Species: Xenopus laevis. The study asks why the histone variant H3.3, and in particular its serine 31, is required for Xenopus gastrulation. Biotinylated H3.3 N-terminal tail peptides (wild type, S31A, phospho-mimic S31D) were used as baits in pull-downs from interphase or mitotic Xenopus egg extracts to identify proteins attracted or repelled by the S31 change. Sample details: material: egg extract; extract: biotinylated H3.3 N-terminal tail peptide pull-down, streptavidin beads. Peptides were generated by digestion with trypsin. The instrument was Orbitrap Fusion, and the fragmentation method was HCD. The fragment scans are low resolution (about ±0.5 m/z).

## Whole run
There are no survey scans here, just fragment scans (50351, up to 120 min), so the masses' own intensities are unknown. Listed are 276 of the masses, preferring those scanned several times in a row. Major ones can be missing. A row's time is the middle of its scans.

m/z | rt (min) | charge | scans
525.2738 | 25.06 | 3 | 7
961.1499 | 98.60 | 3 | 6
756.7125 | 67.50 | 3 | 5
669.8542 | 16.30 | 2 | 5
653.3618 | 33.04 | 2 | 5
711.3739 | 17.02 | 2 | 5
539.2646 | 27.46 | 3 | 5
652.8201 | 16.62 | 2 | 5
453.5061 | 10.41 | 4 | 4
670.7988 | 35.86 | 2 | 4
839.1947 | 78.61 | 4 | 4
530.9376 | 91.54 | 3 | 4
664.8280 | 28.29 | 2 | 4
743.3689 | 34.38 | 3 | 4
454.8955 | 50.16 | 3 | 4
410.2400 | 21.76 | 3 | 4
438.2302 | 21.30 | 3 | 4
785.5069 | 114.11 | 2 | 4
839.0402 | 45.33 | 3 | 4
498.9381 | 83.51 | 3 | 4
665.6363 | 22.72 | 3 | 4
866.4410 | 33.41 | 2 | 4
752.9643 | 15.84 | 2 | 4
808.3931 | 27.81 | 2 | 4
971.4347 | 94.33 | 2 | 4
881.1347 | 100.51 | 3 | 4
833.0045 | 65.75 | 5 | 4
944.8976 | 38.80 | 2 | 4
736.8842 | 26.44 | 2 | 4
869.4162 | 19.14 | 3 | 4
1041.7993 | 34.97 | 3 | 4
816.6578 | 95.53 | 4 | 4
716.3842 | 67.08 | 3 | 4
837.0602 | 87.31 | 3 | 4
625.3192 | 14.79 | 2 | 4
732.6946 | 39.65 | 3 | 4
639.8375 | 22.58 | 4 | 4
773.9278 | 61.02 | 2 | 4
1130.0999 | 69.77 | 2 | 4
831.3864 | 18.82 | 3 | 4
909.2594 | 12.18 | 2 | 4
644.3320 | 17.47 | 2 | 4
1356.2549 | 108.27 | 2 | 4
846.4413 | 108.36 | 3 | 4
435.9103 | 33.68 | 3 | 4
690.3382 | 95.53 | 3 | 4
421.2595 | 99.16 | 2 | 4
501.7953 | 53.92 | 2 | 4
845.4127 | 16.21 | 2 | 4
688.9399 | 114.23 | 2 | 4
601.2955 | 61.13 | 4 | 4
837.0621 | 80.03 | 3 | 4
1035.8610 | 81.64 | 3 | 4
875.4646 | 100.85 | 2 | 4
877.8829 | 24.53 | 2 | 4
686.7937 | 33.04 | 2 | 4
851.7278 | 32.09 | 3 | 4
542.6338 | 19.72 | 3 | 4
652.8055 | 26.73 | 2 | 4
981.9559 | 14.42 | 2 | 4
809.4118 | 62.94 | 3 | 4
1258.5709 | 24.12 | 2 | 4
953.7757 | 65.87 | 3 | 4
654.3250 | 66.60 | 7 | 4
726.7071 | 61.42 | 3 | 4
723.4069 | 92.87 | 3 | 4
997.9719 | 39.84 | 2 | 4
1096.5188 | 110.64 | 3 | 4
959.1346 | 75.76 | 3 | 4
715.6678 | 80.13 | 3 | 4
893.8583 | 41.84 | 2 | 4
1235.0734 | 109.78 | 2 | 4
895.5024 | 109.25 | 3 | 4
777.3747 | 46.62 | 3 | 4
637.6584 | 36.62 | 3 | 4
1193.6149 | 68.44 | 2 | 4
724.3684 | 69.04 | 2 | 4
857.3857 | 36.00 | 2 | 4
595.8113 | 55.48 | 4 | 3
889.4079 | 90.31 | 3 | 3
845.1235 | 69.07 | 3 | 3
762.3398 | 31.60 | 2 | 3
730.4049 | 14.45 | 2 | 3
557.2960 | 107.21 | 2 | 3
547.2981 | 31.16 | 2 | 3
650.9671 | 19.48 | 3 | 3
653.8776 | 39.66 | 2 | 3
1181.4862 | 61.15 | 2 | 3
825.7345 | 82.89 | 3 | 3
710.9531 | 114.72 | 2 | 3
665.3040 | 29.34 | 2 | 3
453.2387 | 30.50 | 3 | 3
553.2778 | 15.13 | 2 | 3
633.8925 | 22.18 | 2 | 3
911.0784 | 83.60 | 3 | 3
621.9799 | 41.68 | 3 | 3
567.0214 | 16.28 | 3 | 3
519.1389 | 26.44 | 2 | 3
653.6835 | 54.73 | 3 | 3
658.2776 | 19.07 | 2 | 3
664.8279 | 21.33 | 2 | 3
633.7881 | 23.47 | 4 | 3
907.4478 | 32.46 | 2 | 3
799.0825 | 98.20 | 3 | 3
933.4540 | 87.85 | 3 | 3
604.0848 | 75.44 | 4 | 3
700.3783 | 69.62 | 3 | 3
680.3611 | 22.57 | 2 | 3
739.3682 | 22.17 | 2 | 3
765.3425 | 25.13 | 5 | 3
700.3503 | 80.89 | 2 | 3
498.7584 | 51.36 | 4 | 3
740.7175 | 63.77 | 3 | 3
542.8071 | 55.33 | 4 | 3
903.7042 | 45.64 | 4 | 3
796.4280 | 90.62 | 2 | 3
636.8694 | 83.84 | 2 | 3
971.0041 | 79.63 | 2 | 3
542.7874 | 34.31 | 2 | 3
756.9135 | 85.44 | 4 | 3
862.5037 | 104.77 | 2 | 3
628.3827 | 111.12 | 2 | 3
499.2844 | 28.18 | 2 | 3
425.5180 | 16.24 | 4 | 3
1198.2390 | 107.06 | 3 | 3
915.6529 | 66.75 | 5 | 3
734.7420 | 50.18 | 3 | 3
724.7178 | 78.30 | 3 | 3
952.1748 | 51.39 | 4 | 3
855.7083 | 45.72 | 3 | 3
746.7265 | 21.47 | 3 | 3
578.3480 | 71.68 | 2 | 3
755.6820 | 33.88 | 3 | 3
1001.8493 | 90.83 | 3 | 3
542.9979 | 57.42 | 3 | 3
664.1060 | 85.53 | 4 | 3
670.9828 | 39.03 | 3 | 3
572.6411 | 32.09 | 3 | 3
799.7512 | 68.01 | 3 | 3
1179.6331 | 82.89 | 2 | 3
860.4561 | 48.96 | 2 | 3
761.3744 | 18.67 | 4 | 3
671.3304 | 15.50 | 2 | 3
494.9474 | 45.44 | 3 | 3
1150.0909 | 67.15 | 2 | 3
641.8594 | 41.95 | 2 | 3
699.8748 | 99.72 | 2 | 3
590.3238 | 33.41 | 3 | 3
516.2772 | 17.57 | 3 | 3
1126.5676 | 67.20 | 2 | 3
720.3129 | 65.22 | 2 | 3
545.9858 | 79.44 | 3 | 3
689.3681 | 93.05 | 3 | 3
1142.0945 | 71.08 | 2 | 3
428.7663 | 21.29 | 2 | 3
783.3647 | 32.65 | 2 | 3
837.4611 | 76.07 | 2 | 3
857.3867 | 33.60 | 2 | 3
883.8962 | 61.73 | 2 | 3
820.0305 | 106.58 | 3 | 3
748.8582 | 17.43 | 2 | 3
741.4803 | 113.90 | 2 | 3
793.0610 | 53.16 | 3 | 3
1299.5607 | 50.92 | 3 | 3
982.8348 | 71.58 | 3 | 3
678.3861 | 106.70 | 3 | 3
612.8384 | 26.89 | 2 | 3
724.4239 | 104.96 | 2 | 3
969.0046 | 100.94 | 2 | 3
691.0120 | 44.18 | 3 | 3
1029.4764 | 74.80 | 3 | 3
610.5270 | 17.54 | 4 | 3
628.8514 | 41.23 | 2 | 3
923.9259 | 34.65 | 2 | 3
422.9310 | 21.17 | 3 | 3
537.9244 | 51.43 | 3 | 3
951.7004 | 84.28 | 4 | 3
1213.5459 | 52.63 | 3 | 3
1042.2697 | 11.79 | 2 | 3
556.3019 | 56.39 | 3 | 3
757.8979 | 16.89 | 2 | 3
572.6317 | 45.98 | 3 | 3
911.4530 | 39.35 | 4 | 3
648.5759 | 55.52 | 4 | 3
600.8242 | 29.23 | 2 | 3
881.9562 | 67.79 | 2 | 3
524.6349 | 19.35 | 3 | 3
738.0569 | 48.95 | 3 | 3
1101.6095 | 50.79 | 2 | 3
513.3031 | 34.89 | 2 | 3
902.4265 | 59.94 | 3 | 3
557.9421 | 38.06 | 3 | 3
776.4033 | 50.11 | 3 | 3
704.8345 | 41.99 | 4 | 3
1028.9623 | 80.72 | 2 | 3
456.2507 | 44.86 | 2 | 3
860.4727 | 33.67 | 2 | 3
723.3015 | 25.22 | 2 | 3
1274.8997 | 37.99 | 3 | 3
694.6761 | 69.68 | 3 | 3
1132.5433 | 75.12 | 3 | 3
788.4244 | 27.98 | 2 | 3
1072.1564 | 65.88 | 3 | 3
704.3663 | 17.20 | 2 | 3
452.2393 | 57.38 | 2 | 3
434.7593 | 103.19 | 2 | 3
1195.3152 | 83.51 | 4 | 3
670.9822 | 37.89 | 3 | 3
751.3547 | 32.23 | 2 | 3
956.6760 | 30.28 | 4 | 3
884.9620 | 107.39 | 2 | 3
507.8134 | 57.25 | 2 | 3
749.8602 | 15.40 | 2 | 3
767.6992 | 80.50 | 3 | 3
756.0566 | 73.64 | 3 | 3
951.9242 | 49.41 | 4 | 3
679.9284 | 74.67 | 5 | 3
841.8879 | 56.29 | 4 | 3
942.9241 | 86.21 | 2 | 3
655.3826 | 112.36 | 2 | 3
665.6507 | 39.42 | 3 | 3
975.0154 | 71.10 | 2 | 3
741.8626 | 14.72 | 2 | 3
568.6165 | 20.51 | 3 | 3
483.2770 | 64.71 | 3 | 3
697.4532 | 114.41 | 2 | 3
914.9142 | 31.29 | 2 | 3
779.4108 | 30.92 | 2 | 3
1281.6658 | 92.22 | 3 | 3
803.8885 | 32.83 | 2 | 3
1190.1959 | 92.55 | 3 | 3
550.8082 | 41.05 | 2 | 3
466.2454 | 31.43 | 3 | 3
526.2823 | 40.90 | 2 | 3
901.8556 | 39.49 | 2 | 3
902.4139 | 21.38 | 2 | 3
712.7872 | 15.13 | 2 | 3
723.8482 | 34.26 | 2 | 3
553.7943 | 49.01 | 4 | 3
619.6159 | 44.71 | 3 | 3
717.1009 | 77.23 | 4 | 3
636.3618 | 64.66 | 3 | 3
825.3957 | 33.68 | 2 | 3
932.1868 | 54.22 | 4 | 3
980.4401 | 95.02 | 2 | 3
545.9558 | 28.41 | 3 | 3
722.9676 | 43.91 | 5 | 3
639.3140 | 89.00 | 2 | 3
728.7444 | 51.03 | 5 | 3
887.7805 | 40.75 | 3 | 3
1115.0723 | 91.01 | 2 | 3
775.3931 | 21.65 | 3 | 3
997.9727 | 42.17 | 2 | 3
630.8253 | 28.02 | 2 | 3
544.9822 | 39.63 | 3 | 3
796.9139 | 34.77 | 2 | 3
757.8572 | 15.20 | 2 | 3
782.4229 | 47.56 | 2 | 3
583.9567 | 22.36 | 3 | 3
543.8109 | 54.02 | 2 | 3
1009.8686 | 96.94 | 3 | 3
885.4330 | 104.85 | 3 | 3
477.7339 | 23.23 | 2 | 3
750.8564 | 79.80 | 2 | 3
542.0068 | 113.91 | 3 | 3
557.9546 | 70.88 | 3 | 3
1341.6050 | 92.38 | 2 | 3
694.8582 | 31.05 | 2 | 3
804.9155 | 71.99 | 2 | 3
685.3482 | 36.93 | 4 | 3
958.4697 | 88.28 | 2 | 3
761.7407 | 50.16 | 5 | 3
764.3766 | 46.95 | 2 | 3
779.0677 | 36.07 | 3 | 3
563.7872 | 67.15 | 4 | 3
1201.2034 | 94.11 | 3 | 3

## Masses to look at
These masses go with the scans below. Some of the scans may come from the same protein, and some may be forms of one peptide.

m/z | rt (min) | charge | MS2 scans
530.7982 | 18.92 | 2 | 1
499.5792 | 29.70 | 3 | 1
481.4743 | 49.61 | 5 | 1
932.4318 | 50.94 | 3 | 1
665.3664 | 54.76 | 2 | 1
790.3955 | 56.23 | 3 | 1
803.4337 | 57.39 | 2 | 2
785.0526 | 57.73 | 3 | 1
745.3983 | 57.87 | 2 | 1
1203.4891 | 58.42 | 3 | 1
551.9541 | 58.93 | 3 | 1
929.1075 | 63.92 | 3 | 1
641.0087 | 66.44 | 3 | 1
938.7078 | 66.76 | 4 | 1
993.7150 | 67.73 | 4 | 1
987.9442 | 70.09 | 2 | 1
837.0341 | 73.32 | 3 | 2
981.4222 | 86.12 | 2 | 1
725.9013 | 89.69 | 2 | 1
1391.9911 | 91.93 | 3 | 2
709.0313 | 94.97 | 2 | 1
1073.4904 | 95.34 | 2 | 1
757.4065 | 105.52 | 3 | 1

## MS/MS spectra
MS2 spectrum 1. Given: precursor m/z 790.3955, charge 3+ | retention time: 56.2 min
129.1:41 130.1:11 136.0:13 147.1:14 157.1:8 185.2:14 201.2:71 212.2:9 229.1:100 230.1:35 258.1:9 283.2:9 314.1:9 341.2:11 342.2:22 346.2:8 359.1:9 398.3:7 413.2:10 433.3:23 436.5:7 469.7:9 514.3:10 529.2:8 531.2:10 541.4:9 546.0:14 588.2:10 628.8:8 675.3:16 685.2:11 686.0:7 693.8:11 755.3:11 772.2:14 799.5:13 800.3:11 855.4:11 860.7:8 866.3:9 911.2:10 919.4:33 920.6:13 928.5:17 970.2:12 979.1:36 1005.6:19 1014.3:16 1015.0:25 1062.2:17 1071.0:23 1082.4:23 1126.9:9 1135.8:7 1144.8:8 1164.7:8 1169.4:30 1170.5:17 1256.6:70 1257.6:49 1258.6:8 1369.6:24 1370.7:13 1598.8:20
Best match: VEIATQETQISSYEDELSKAK
ID confidence: 99%
From: Epidermal growth factor receptor substrate 15 isoform X1 (eps15.S, A0A8J0V6Y6)
Fragment matches:
129.1: y1-H2O
136.0: imm. Y
147.1: y1
201.2: a2
229.1: b2
314.1: a3
342.2: b3
346.2: y3
413.2: b4
433.3: y4
514.3: b5
529.2: y5-NH3
628.8: y11(2+)
675.3: y6
685.2: y12(2+)
855.4: b8-NH3 or y15-H2O(2+)
919.4: y8
920.6: y8 iso1
928.5: y16(2+)
970.2: y17-H2O(2+)
979.1: y17(2+)
1005.6: y18-H2O(2+)
1014.3: y18(2+)
1062.2: y19-H2O(2+)
1071.0: y19(2+)
1082.4: y9
1135.8: y20(2+)
1169.4: y10
1170.5: y10 iso1
1256.6: y11
1257.6: y11 iso1
1369.6: y12
1370.7: y12 iso1
1598.8: y14

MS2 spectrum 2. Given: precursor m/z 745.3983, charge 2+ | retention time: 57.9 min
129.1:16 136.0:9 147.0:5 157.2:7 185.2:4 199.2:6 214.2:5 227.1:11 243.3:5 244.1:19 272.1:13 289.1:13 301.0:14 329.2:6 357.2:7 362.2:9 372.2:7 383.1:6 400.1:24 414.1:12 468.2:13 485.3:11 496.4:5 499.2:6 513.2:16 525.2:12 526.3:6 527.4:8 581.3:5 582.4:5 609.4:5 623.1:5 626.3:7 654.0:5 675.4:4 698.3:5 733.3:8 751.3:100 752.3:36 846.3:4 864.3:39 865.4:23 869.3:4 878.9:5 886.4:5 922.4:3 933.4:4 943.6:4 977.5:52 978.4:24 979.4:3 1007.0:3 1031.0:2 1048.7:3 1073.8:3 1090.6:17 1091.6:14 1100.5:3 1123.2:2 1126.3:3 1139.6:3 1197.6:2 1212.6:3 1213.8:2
Best match: VGDQILLPEYGGTK
ID confidence: 99%
From: 10 kDa heat shock protein, mitochondrial (hspe1.S, A0A974BV63)
Fragment matches:
129.1: a2 or y1-H2O
136.0: imm. Y
147.0: y1
157.2: b2
244.1: a3
272.1: b3
362.2: y4
372.2: a4
383.1: b4-NH3
400.1: b4
485.3: a5
513.2: b5
525.2: y5
609.4: b6-NH3
626.3: b6
733.3: y7-H2O
751.3: y7
752.3: y7 iso1
846.3: y8-H2O
864.3: y8
865.4: y8 iso1
977.5: y9
978.4: y9 iso1
1090.6: y10
1091.6: y10 iso1
1100.5: a10

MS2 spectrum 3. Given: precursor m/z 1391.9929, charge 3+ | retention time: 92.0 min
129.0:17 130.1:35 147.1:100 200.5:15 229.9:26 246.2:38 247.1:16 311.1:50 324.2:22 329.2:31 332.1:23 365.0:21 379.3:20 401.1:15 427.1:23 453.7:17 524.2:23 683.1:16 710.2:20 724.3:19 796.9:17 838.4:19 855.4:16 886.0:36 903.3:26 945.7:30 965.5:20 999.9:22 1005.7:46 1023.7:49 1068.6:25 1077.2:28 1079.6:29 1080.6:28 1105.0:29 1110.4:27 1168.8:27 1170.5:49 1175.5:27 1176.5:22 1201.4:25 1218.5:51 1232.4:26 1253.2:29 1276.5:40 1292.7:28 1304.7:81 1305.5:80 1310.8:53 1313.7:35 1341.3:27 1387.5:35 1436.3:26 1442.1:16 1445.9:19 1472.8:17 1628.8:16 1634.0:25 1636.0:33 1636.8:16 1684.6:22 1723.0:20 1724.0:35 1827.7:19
Best match: SSGDSFEPLRVEPFSSPPELPDVMKPQETSGSANEQAVQ
ID confidence: 90%
From: Elongin-B (XELAEV_18045670mg, A0A974C168)
Fragment matches:
129.0: y1-H2O
130.1: y1-NH3
147.1: y1
246.2: y2
329.2: b4-H2O
427.1: y4-H2O
710.2: b7
903.3: y9
1023.7: b19(2+)
1110.4: b31(3+)
1175.5: b11
1176.5: b11 iso1
1304.7: b12
1305.5: b12 iso1
1313.7: y25(2+)
1387.5: y26(2+)
1445.9: y14
1636.0: b15
1684.6: y31(2+)
1723.0: b16
1724.0: y32-H2O(2+)

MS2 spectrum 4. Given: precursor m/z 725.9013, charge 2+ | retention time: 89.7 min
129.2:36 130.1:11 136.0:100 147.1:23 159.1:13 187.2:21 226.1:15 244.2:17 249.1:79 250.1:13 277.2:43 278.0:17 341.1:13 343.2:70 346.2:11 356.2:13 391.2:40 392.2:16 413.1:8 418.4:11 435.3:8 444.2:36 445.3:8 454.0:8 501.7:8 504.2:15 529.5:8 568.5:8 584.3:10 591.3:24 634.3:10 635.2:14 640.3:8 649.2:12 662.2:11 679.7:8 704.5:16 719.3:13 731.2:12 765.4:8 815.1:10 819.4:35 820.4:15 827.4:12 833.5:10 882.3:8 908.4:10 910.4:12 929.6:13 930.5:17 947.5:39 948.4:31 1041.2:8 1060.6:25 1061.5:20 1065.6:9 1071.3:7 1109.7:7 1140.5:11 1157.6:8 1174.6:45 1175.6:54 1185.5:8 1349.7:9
Best match: LYNLQDLFTPVK
ID confidence: 99%
From: Nucleoporin 88kDa L homeolog (nup88.L, Q4KLQ6)
Fragment matches:
129.2: y1-H2O
136.0: imm. Y
147.1: y1
249.1: a2
277.2: b2
343.2: y3
391.2: b3
444.2: y4
445.3: y4 iso1
504.2: b4
591.3: y5
704.5: y6
819.4: y7
820.4: y7 iso1
947.5: y8
1060.6: y9
1061.5: y9 iso1
1157.6: y10-NH3
1174.6: y10

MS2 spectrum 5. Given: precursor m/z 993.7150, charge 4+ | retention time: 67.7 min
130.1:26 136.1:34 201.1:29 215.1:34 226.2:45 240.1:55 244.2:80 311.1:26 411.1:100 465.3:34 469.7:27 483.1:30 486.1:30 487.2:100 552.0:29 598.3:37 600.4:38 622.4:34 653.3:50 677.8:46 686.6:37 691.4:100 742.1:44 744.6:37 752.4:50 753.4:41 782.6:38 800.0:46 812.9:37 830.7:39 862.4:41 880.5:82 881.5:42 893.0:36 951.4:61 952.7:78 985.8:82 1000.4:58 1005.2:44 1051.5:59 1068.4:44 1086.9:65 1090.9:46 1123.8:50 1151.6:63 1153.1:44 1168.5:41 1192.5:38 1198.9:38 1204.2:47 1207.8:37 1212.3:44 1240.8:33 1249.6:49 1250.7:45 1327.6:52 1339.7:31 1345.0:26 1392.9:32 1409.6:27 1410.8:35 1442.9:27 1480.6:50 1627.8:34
Best match: AEESNKPDEPQEQPDTAAAATPAAAAEEEAAQVEITYK at M+1
ID confidence: 90%
From: LOC100036826 protein (vat1.S, B1H1N8)
Fragment matches:
130.1: y1-NH3
136.1: imm. Y
201.1: b2
411.1: y3
653.3: y5
677.8: b12(2+)
752.4: y6
880.5: y7
881.5: y7 iso1
951.4: y8
1000.4: b9
1005.2: b19(2+)
1090.9: b21(2+)
1151.6: y10
1409.6: y12
1410.8: b28(2+)
1480.6: y13

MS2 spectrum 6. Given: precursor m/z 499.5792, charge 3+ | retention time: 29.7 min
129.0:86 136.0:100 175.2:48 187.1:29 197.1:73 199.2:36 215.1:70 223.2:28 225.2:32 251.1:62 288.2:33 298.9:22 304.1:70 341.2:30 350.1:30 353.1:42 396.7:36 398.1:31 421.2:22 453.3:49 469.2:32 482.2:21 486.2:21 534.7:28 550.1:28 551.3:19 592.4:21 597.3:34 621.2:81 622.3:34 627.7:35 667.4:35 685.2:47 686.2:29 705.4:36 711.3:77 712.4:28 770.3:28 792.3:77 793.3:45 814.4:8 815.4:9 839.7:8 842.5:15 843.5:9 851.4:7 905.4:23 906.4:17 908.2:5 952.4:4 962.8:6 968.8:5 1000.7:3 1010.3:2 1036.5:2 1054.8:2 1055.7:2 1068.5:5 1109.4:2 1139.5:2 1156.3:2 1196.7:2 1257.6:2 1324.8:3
Best match: EIADYLSTGKDER
ID confidence: 99%
From: IST1 homolog (ist1.L, A0A1L8GKU1)
Fragment matches:
136.0: imm. Y
175.2: y1
215.1: a2
225.2: b2-H2O
304.1: y2
353.1: y6(2+) or b6(2+)
396.7: y7(2+) or b7(2+)
453.3: y8(2+)
534.7: y9(2+)
592.4: y10(2+) or b5
597.3: b11(2+)
627.7: y11(2+)
705.4: y6 or b6
792.3: y7 or b7
905.4: y8
906.4: y8 iso1
1068.5: y9

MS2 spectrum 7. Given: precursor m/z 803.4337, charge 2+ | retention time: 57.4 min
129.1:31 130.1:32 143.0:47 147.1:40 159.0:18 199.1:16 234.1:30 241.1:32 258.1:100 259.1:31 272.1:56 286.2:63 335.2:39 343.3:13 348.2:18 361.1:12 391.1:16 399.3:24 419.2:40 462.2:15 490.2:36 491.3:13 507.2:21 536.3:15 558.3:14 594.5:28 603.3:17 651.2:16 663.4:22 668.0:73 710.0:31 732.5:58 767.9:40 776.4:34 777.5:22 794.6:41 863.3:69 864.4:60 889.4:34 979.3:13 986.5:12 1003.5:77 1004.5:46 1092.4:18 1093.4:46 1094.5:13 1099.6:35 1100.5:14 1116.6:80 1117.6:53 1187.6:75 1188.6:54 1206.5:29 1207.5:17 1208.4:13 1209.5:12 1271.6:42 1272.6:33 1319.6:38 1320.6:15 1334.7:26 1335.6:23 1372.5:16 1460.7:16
Best match: AAEFALNILRGDTSK
ID confidence: 99%
From: Interferon-inducible double-stranded RNA-dependent protein kinase activator A homolog A (prkra-a, Q7ZYA5) (or a close relative)
Fragment matches:
129.1: y1-H2O
143.0: b2
147.1: y1
234.1: y2
272.1: b3
335.2: y3
391.1: a4
419.2: b4
462.2: a5
490.2: b5
491.3: b5 iso1
507.2: y5
594.5: y11(2+)
603.3: b6
663.4: y6
668.0: y12(2+)
732.5: y13(2+)
767.9: y14(2+)
776.4: y7
777.5: y7 iso1
794.6: precursor-H2O(2+)
889.4: y8
986.5: y9-NH3
1003.5: y9
1004.5: y9 iso1
1099.6: b10
1100.5: b10 iso1
1116.6: y10
1117.6: y10 iso1
1187.6: y11
1188.6: y11 iso1
1271.6: b12
1272.6: b12 iso1
1334.7: y12
1335.6: y12 iso1
1372.5: b13

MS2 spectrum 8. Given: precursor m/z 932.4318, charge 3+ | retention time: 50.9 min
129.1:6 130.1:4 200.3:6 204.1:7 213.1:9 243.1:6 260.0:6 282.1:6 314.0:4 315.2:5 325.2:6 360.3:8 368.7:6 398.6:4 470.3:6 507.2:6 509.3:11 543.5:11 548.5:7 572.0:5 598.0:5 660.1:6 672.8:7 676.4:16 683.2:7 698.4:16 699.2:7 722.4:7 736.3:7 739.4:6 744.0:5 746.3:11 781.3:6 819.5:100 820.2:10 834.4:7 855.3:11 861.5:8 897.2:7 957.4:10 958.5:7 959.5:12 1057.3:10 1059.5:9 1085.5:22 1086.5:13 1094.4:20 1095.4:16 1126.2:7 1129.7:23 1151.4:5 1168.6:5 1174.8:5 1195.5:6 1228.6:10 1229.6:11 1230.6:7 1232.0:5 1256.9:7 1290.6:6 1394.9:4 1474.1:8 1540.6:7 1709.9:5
Best match: RQITAQMQQPDSSQTPDMEDFGVGK at M+1
ID confidence: 90%
From: DNA polymerase epsilon catalytic subunit (pole.L, A0A1L8HZP3)
Fragment matches:
204.1: y2
360.3: y4
507.2: y5
543.5: b9(2+)
698.4: b6
699.2: b6 iso1
736.3: b13(2+)
855.3: y16(2+)
957.4: b8 or b17(2+)
1085.5: b9
1086.5: b9 iso1
1094.4: y10
1095.4: y10 iso1
1195.5: y11

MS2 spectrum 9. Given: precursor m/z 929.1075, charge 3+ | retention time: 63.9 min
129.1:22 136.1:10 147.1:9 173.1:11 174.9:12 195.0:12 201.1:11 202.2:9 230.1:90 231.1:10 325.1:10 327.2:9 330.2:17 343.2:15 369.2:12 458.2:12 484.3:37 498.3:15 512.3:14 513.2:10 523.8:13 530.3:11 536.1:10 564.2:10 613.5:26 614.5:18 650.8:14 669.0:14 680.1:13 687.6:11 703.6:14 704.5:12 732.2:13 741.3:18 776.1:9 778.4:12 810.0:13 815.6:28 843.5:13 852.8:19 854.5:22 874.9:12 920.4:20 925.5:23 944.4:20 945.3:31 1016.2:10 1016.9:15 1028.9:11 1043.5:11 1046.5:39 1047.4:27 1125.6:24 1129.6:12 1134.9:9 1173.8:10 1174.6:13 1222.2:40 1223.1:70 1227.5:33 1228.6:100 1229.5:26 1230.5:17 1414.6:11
Best match: TQLPSNNNAVYETYFHQLESGSSAK
ID confidence: 90%
From: Epidermal growth factor receptor substrate 15 isoform X1 (eps15.S, A0A8J0V6Y6)
Fragment matches:
129.1: y1-H2O
136.1: imm. Y
147.1: y1
201.1: y2-NH3
230.1: b2
343.2: b3
536.1: y6
778.4: y8
1016.2: y18(2+)
1043.5: y10
1125.6: b19(2+)
1173.8: y21(2+)
1174.6: a11
1222.2: y22(2+)

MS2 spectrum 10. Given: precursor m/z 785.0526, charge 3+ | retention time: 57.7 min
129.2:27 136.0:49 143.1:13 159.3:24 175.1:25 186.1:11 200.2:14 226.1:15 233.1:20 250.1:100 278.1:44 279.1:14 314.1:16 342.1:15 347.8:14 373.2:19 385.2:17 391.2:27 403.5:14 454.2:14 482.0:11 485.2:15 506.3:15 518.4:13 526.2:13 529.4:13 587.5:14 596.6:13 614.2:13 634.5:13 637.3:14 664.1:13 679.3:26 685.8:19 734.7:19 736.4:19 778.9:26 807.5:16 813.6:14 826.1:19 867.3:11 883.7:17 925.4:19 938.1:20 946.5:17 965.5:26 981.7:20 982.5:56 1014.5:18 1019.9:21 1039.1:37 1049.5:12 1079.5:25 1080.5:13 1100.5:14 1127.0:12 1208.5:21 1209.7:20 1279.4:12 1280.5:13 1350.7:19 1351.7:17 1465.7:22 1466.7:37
Best match: NYIAQNAIDAAENGEFTEVKR
ID confidence: 99%
From: Selenoprotein O (selenoo.L, A0A8J0QH16)
Fragment matches:
136.0: imm. Y
175.1: y1
250.1: a2
278.1: b2
373.2: b3-H2O
385.2: y3-NH3
391.2: b3
403.5: y10(3+)
685.8: b13-H2O(2+)
946.5: y17(2+)
965.5: y8
1079.5: y9
1080.5: y9 iso1
1208.5: y10
1350.7: y12
1351.7: y12 iso1
1465.7: y13

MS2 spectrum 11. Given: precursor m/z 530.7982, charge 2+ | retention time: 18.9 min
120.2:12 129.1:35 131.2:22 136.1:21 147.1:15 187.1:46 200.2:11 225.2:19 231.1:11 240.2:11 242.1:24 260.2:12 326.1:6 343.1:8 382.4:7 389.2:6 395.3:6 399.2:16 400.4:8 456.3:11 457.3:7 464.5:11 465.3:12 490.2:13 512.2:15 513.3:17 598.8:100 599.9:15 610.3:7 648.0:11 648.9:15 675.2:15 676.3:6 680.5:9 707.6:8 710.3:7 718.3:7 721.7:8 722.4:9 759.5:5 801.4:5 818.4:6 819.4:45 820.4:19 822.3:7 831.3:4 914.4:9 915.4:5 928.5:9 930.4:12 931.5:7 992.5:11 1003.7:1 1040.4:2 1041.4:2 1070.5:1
Best match: LQTEVTELK
ID confidence: 99%
From: IST1 homolog (ist1.L, A0A1L8GKU1)
Fragment matches:
129.1: y1-H2O
147.1: y1
225.2: b2-NH3
242.1: b2
260.2: y2
326.1: b3-NH3
343.1: b3
389.2: y3
465.3: y8-H2O(2+)
490.2: y4
718.3: y6
819.4: y7
820.4: y7 iso1
914.4: b8
915.4: b8 iso1
930.4: y8-NH3
931.5: y8-NH3 iso1

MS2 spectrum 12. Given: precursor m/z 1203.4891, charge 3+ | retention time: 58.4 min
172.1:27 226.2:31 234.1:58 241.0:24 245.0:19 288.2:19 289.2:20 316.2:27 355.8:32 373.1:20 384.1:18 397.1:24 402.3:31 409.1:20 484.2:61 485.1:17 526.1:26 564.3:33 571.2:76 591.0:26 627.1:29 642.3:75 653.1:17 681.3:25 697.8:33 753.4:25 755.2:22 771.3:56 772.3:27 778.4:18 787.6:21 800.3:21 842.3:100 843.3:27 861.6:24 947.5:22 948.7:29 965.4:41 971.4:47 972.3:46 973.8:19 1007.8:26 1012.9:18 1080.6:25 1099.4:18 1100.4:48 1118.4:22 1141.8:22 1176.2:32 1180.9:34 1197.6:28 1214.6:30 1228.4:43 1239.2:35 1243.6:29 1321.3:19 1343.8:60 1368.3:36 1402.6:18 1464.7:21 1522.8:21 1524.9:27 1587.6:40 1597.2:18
Best match: NGETPQAGPIGM(ox)EGEEYDEDEENEEAEASSYSK at M+1
ID confidence: 90%
From: Vacuolar protein sorting-associated protein VTA1 homolog (vta1.L, Q66IX6)
Fragment matches:
172.1: b2
234.1: y2
384.1: b4-H2O
397.1: y3
402.3: b4
484.2: y4
485.1: y4 iso1
571.2: y5
627.1: b6
642.3: y6
681.3: b7-NH3
755.2: b8
771.3: y7
772.3: y7 iso1
842.3: y8
843.3: y8 iso1
947.5: b10-H2O
965.4: b10
971.4: y9
1100.4: y10
1118.4: y19-NH3(2+) or y19-H2O(2+)
1197.6: b22(2+)
1214.6: y11
1587.6: y14
1597.2: b30-H2O(2+)

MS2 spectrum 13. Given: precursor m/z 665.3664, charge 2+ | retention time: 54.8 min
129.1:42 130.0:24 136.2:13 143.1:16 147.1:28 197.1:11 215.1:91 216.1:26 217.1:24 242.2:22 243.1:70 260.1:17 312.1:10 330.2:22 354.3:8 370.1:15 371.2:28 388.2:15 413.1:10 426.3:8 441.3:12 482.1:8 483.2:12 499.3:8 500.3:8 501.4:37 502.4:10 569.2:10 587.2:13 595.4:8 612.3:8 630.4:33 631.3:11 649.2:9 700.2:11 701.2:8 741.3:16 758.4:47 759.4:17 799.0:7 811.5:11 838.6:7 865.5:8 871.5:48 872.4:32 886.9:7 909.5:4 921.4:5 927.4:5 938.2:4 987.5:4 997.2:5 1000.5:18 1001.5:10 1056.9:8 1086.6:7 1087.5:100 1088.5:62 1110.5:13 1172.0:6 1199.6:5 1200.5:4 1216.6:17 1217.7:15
Best match: LESELQELQLK
ID confidence: 99%
From: Epidermal growth factor receptor substrate 15 isoform X1 (eps15.S, A0A8J0V6Y6)
Fragment matches:
129.1: y1-H2O
147.1: y1
215.1: a2
242.2: y2-H2O
243.1: b2
260.1: y2
312.1: b3-H2O
330.2: b3
371.2: y3-NH3
388.2: y3
441.3: b4-H2O
483.2: y4-H2O
501.4: y4
502.4: y4 iso1
612.3: y5-H2O
630.4: y5
631.3: y5 iso1
700.2: b6
741.3: y6-NH3
758.4: y6
759.4: y6 iso1
871.5: y7
872.4: y7 iso1
1000.5: y8
1001.5: y8 iso1
1087.5: y9
1088.5: y9 iso1
1199.6: y10-NH3
1200.5: y10-NH3 iso1
1216.6: y10
1217.7: y10 iso1

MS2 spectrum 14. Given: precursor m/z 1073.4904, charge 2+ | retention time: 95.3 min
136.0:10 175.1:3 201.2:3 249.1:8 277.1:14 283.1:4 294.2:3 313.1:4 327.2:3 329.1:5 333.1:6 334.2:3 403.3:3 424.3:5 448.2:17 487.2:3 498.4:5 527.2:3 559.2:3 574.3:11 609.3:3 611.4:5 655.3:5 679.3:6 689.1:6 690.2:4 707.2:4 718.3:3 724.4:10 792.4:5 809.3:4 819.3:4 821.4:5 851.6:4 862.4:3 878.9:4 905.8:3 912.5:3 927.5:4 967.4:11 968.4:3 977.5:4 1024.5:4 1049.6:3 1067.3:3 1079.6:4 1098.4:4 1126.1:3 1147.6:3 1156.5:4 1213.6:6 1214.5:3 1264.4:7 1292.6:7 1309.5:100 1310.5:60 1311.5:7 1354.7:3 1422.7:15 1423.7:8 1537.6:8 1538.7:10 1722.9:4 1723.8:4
Best match: IYFGQDIPNMFMDSSAGPR
ID confidence: 99%
From: Erlin-2-A (erlin2-a, Q5XH03)
Fragment matches:
136.0: imm. Y
175.1: y1
249.1: a2
277.1: b2
329.1: y3
424.3: b3
487.2: y5
574.3: y6
609.3: b5
655.3: y12(2+)
689.1: y7
707.2: b6-NH3
724.4: b6
809.3: a7
819.3: b7-H2O
967.4: y9
968.4: y9 iso1
1098.4: y10
1292.6: y12-NH3
1309.5: y12
1310.5: y12 iso1
1422.7: y13
1423.7: y13 iso1
1537.6: y14
1538.7: y14 iso1
1722.9: y16
1723.8: y16 iso1

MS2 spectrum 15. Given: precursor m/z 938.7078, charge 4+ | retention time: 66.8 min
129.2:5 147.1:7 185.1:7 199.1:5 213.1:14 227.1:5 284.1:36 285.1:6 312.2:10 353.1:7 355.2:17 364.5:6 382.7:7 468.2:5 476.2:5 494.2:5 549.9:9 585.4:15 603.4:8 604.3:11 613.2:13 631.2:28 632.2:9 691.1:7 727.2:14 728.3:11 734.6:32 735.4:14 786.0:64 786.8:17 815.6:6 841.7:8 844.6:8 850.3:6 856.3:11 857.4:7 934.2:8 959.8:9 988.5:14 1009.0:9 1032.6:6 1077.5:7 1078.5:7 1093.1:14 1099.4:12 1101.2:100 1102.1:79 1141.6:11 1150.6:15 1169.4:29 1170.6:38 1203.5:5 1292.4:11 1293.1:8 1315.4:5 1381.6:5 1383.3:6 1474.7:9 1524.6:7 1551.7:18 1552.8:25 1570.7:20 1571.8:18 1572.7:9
Best match: LAEASREVQNAPDAVPEGSMEPPALDTSWVEATRK
ID confidence: 90%
From: COP9 signalosome complex subunit 1 (csn1, Q6NRT5)
Fragment matches:
147.1: y1
185.1: b2
549.9: b10(2+)
585.4: b11(2+)
604.3: y5
691.1: b13(2+)
727.2: b14(2+)
734.6: y20(3+)
786.0: y14(2+)
850.3: y15(2+)
856.3: b8
857.4: b8 iso1
934.2: precursor-H2O(4+)
959.8: y17(2+)
988.5: y18(2+)
1077.5: y9
1101.2: y20(2+)
1141.6: y21-H2O(2+) or a11
1150.6: y21(2+)
1169.4: b11
1292.4: y24(2+)
1381.6: b13
1551.7: b15
1552.8: y14-H2O
1570.7: y14
1571.8: y14 iso1

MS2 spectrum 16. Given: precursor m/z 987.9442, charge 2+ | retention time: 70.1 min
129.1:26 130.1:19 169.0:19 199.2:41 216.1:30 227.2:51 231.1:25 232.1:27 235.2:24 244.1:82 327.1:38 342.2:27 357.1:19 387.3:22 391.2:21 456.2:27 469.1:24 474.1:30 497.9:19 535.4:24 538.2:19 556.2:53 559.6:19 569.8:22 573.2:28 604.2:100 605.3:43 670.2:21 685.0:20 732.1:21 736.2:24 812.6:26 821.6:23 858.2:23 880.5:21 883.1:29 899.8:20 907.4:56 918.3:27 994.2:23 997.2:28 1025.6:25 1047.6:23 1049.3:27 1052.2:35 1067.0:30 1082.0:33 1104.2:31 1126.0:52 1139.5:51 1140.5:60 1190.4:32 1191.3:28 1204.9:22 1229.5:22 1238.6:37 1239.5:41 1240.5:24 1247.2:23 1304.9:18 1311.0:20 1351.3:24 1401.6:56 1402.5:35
Best match: NETEVYVGSDFEPWSSK at M+1
ID confidence: 99%
From: VPS35 endosomal protein-sorting factor-like (XELAEV_18047536mg, A0A974BUY3)
Fragment matches:
129.1: y1-H2O
216.1: a2
244.1: b2
327.1: b3-H2O
456.2: b4-H2O
474.1: b4
556.2: b5-NH3
573.2: b5
604.2: y5
605.3: y5 iso1
736.2: b6
880.5: y7
1139.5: y10
1238.6: y11
1401.6: y12
1402.5: y12 iso1

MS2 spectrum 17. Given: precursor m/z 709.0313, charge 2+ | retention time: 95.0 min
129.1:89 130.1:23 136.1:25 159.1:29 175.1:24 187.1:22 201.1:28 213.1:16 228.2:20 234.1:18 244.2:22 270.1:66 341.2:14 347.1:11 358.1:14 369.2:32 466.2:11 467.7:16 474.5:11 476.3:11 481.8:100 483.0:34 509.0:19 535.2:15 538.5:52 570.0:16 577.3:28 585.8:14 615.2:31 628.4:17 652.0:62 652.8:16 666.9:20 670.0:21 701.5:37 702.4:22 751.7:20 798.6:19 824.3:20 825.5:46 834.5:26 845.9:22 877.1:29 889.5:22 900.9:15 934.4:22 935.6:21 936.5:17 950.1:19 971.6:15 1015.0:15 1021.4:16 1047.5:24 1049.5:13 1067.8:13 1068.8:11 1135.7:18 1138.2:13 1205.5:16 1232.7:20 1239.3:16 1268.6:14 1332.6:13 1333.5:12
Best match: no reliable match

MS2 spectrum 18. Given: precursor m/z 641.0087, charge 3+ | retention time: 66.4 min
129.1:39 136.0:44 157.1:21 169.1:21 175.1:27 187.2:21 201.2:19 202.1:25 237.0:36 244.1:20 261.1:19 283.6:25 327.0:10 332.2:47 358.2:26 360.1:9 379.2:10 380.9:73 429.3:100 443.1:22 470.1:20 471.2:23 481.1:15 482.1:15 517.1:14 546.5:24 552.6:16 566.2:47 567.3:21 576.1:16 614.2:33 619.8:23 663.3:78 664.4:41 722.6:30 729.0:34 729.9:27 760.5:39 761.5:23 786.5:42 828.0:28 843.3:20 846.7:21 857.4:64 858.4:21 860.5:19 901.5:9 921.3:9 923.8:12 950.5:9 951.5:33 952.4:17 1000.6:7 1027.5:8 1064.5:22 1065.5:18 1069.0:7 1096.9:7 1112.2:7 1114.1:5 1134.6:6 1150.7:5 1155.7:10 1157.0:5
Best match: TYITDPPYIPPPPPQPK
ID confidence: 99%
From: LIM domain containing preferred translocation partner in lipoma L homeolog isoform X1 (lpp.L, A0A1L8GA84)
Fragment matches:
129.1: y1-H2O
136.0: imm. Y
237.0: a2
244.1: y2
332.2: y6(2+)
360.1: b3-H2O
380.9: y7(2+)
429.3: y8(2+)
566.2: y5
576.1: b5-H2O
663.3: y6
760.5: y7
761.5: y7 iso1
857.4: y8
858.4: y8 iso1
901.5: y16-H2O(2+)
951.5: b8
952.4: b8 iso1
1064.5: b9
1065.5: b9 iso1

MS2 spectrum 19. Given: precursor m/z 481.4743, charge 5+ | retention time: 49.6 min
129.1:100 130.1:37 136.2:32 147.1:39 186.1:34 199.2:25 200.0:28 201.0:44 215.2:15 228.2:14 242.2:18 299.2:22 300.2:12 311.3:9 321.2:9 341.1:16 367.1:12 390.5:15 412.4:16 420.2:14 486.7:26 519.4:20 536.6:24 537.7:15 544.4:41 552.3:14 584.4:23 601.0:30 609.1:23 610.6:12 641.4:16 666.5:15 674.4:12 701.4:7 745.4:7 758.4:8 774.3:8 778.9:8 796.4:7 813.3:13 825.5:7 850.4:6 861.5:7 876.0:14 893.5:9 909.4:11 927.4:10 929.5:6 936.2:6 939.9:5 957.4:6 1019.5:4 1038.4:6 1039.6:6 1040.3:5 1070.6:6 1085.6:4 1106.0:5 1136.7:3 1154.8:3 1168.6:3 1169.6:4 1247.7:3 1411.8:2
Best match: IANLLKPDKEIIQNGDHMIIK
ID confidence: 99%
From: Cytosolic fatty-acid binding proteins domain-containing protein (XELAEV_18027898mg, A0A974CYF3)
Fragment matches:
129.1: y1-H2O
147.1: y1
242.2: y2-H2O
299.2: b3
321.2: y5(2+)
390.5: y10(3+)
412.4: b4
552.3: y14(3+)
641.4: y5
813.3: y7
876.0: y15(2+)
909.4: y8-H2O
927.4: y8
939.9: y16(2+)
1038.4: y9-NH3
1136.7: y20-H2O(2+)
1168.6: y10

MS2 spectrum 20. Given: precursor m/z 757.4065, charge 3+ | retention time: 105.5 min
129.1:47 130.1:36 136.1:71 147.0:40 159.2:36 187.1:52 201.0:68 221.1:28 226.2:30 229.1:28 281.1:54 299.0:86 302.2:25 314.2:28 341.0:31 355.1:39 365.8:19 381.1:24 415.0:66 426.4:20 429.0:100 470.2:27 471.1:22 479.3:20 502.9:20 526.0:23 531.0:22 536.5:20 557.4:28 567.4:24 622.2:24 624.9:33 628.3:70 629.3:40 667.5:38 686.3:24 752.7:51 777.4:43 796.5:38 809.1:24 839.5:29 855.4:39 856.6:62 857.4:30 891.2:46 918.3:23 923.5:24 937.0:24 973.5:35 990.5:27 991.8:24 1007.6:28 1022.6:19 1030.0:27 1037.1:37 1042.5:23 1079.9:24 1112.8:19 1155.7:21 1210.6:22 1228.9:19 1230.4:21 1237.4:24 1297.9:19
Best match: SLIVGGEASTLSIWDLASPTPR
ID confidence: 99%
From: Transducin-like enhancer protein 1 (esg1, O42469)
Fragment matches:
159.2: imm. W
187.1: y3(2+)
201.0: b2
314.2: b3
429.0: y8(2+)
470.2: y4 or b5
557.4: y5
622.2: y11(2+)
628.3: y6
839.5: y8-NH3
856.6: y8
857.4: y8 iso1
1042.5: y9
1155.7: y10
1210.6: b13-H2O

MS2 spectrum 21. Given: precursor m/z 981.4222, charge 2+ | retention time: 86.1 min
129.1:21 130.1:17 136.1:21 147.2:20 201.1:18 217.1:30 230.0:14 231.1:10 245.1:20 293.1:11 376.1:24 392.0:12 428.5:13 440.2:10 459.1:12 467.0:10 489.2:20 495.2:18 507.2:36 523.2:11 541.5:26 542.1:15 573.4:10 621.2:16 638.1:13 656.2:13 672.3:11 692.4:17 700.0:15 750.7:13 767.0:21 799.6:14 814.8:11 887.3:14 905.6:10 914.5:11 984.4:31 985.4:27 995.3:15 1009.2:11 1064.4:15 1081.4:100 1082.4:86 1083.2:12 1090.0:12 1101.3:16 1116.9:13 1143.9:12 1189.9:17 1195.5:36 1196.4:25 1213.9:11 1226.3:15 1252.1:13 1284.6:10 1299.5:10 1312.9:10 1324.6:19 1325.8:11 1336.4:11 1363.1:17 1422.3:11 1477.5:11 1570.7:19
Best match: MLFDMENPPSEEYFGR
ID confidence: 99%
From: LIM domain containing preferred translocation partner in lipoma L homeolog isoform X1 (lpp.L, A0A1L8GA84)
Fragment matches:
136.1: imm. Y
217.1: a2
245.1: b2
392.0: b3
489.2: b4-H2O
507.2: b4
541.5: y9(2+)
542.1: y4
638.1: b5
887.3: y7
984.4: y8
1064.4: y9-NH3
1081.4: y9
1082.4: y9 iso1
1195.5: y10
1196.4: y10 iso1
1324.6: y11
1570.7: y13

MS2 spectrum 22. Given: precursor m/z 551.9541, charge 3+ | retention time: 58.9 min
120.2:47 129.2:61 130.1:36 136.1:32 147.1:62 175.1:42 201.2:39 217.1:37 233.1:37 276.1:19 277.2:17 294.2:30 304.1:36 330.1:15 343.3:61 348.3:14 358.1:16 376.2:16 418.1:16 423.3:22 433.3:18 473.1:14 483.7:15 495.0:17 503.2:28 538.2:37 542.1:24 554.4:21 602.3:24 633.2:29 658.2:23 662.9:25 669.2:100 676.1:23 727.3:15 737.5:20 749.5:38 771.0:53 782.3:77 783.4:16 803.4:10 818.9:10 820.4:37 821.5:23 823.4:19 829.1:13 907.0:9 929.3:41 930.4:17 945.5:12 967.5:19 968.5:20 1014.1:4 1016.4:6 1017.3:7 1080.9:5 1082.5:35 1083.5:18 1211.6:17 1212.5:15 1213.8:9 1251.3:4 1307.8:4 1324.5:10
Best match: ISEIEDFAFVAREK
ID confidence: 99%
From: Erlin-2-A (erlin2-a, Q5XH03)
Fragment matches:
120.2: imm. F
147.1: y1
201.2: b2
276.1: y2
330.1: b3
418.1: b7(2+)
503.2: y4
542.1: y9(2+)
602.3: y5
662.9: y11(2+)
669.2: b6-H2O
727.3: y12(2+)
749.5: y6
771.0: y13(2+)
803.4: y7-NH3
820.4: y7
821.5: y7 iso1
967.5: y8
1082.5: y9
1083.5: y9 iso1
1211.6: y10
1212.5: y10 iso1
1324.5: y11

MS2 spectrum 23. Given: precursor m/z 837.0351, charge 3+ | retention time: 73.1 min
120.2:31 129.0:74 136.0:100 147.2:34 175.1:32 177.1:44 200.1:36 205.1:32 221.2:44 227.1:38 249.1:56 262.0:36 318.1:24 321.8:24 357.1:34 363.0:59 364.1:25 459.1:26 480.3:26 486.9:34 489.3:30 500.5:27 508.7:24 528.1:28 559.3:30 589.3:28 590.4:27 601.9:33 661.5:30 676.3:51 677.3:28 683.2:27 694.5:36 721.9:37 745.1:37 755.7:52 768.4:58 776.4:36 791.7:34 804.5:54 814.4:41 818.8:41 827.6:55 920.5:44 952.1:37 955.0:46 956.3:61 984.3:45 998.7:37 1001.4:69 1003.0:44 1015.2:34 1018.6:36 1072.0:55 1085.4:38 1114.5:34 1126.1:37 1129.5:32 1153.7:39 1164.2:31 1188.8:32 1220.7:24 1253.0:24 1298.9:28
Best match: unidentified

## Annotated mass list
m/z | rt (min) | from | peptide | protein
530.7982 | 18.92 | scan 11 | LQTEVTELK | ist1.L
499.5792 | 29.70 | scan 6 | EIADYLSTGKDER | ist1.L
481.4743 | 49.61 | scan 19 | IANLLKPDKEIIQNGDHMIIK | Cytosolic fatty-acid binding proteins domain-containing protein (A0A974CYF3)
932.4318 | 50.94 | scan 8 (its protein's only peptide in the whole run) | RQITAQMQQPDSSQTPDMEDFGVGK at M+1 | pole.L (rests on one peptide)
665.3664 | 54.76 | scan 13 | LESELQELQLK | eps15.S
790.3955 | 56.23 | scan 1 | VEIATQETQISSYEDELSKAK | eps15.S
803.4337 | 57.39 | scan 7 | AAEFALNILRGDTSK | prkra-a (or a close relative)
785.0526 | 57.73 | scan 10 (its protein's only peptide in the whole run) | NYIAQNAIDAAENGEFTEVKR | selenoo.L (rests on one peptide)
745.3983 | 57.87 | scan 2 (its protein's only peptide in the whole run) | VGDQILLPEYGGTK | hspe1.S (rests on one peptide)
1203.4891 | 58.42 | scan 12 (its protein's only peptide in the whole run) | NGETPQAGPIGM(ox)EGEEYDEDEENEEAEASSYSK at M+1 | vta1.L (rests on one peptide)
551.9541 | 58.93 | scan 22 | ISEIEDFAFVAREK | erlin2-a
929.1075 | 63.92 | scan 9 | TQLPSNNNAVYETYFHQLESGSSAK | eps15.S
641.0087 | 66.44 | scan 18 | TYITDPPYIPPPPPQPK | lpp.L
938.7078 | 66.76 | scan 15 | LAEASREVQNAPDAVPEGSMEPPALDTSWVEATRK | csn1
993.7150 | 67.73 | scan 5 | AEESNKPDEPQEQPDTAAAATPAAAAEEEAAQVEITYK at M+1 | vat1.S
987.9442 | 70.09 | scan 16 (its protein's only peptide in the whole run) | NETEVYVGSDFEPWSSK at M+1 | VPS35 endosomal protein-sorting factor-like (A0A974BUY3) (rests on one peptide)
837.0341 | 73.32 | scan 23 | unknown | -
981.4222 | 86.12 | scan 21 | MLFDMENPPSEEYFGR | lpp.L
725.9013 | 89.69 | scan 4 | LYNLQDLFTPVK | nup88.L
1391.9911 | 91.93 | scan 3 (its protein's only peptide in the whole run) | SSGDSFEPLRVEPFSSPPELPDVMKPQETSGSANEQAVQ | Elongin-B (A0A974C168) (rests on one peptide)
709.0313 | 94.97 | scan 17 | unknown | -
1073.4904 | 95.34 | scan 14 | IYFGQDIPNMFMDSSAGPR | erlin2-a
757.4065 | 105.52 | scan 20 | SLIVGGEASTLSIWDLASPTPR | esg1

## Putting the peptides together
- Scans 1, 9 and 13: 3 peptides of Epidermal growth factor receptor substrate 15 isoform X1 (eps15.S, A0A8J0V6Y6). These scans cover residues 8-32, 446-456 and 469-489 of its 972 residues.
- Scans 6 and 11: 2 peptides of IST1 homolog (ist1.L, A0A1L8GKU1). These scans cover residues 39-51 and 110-118 of its 359 residues.
- Scans 14 and 22: 2 peptides of Erlin-2-A (erlin2-a, Q5XH03). These scans cover residues 242-255 and 295-313 of its 335 residues.
- Scans 18 and 21: 2 peptides of LIM domain containing preferred translocation partner in lipoma L homeolog isoform X1 (lpp.L, A0A1L8GA84). These scans cover residues 377-393 and 416-431 of its 628 residues.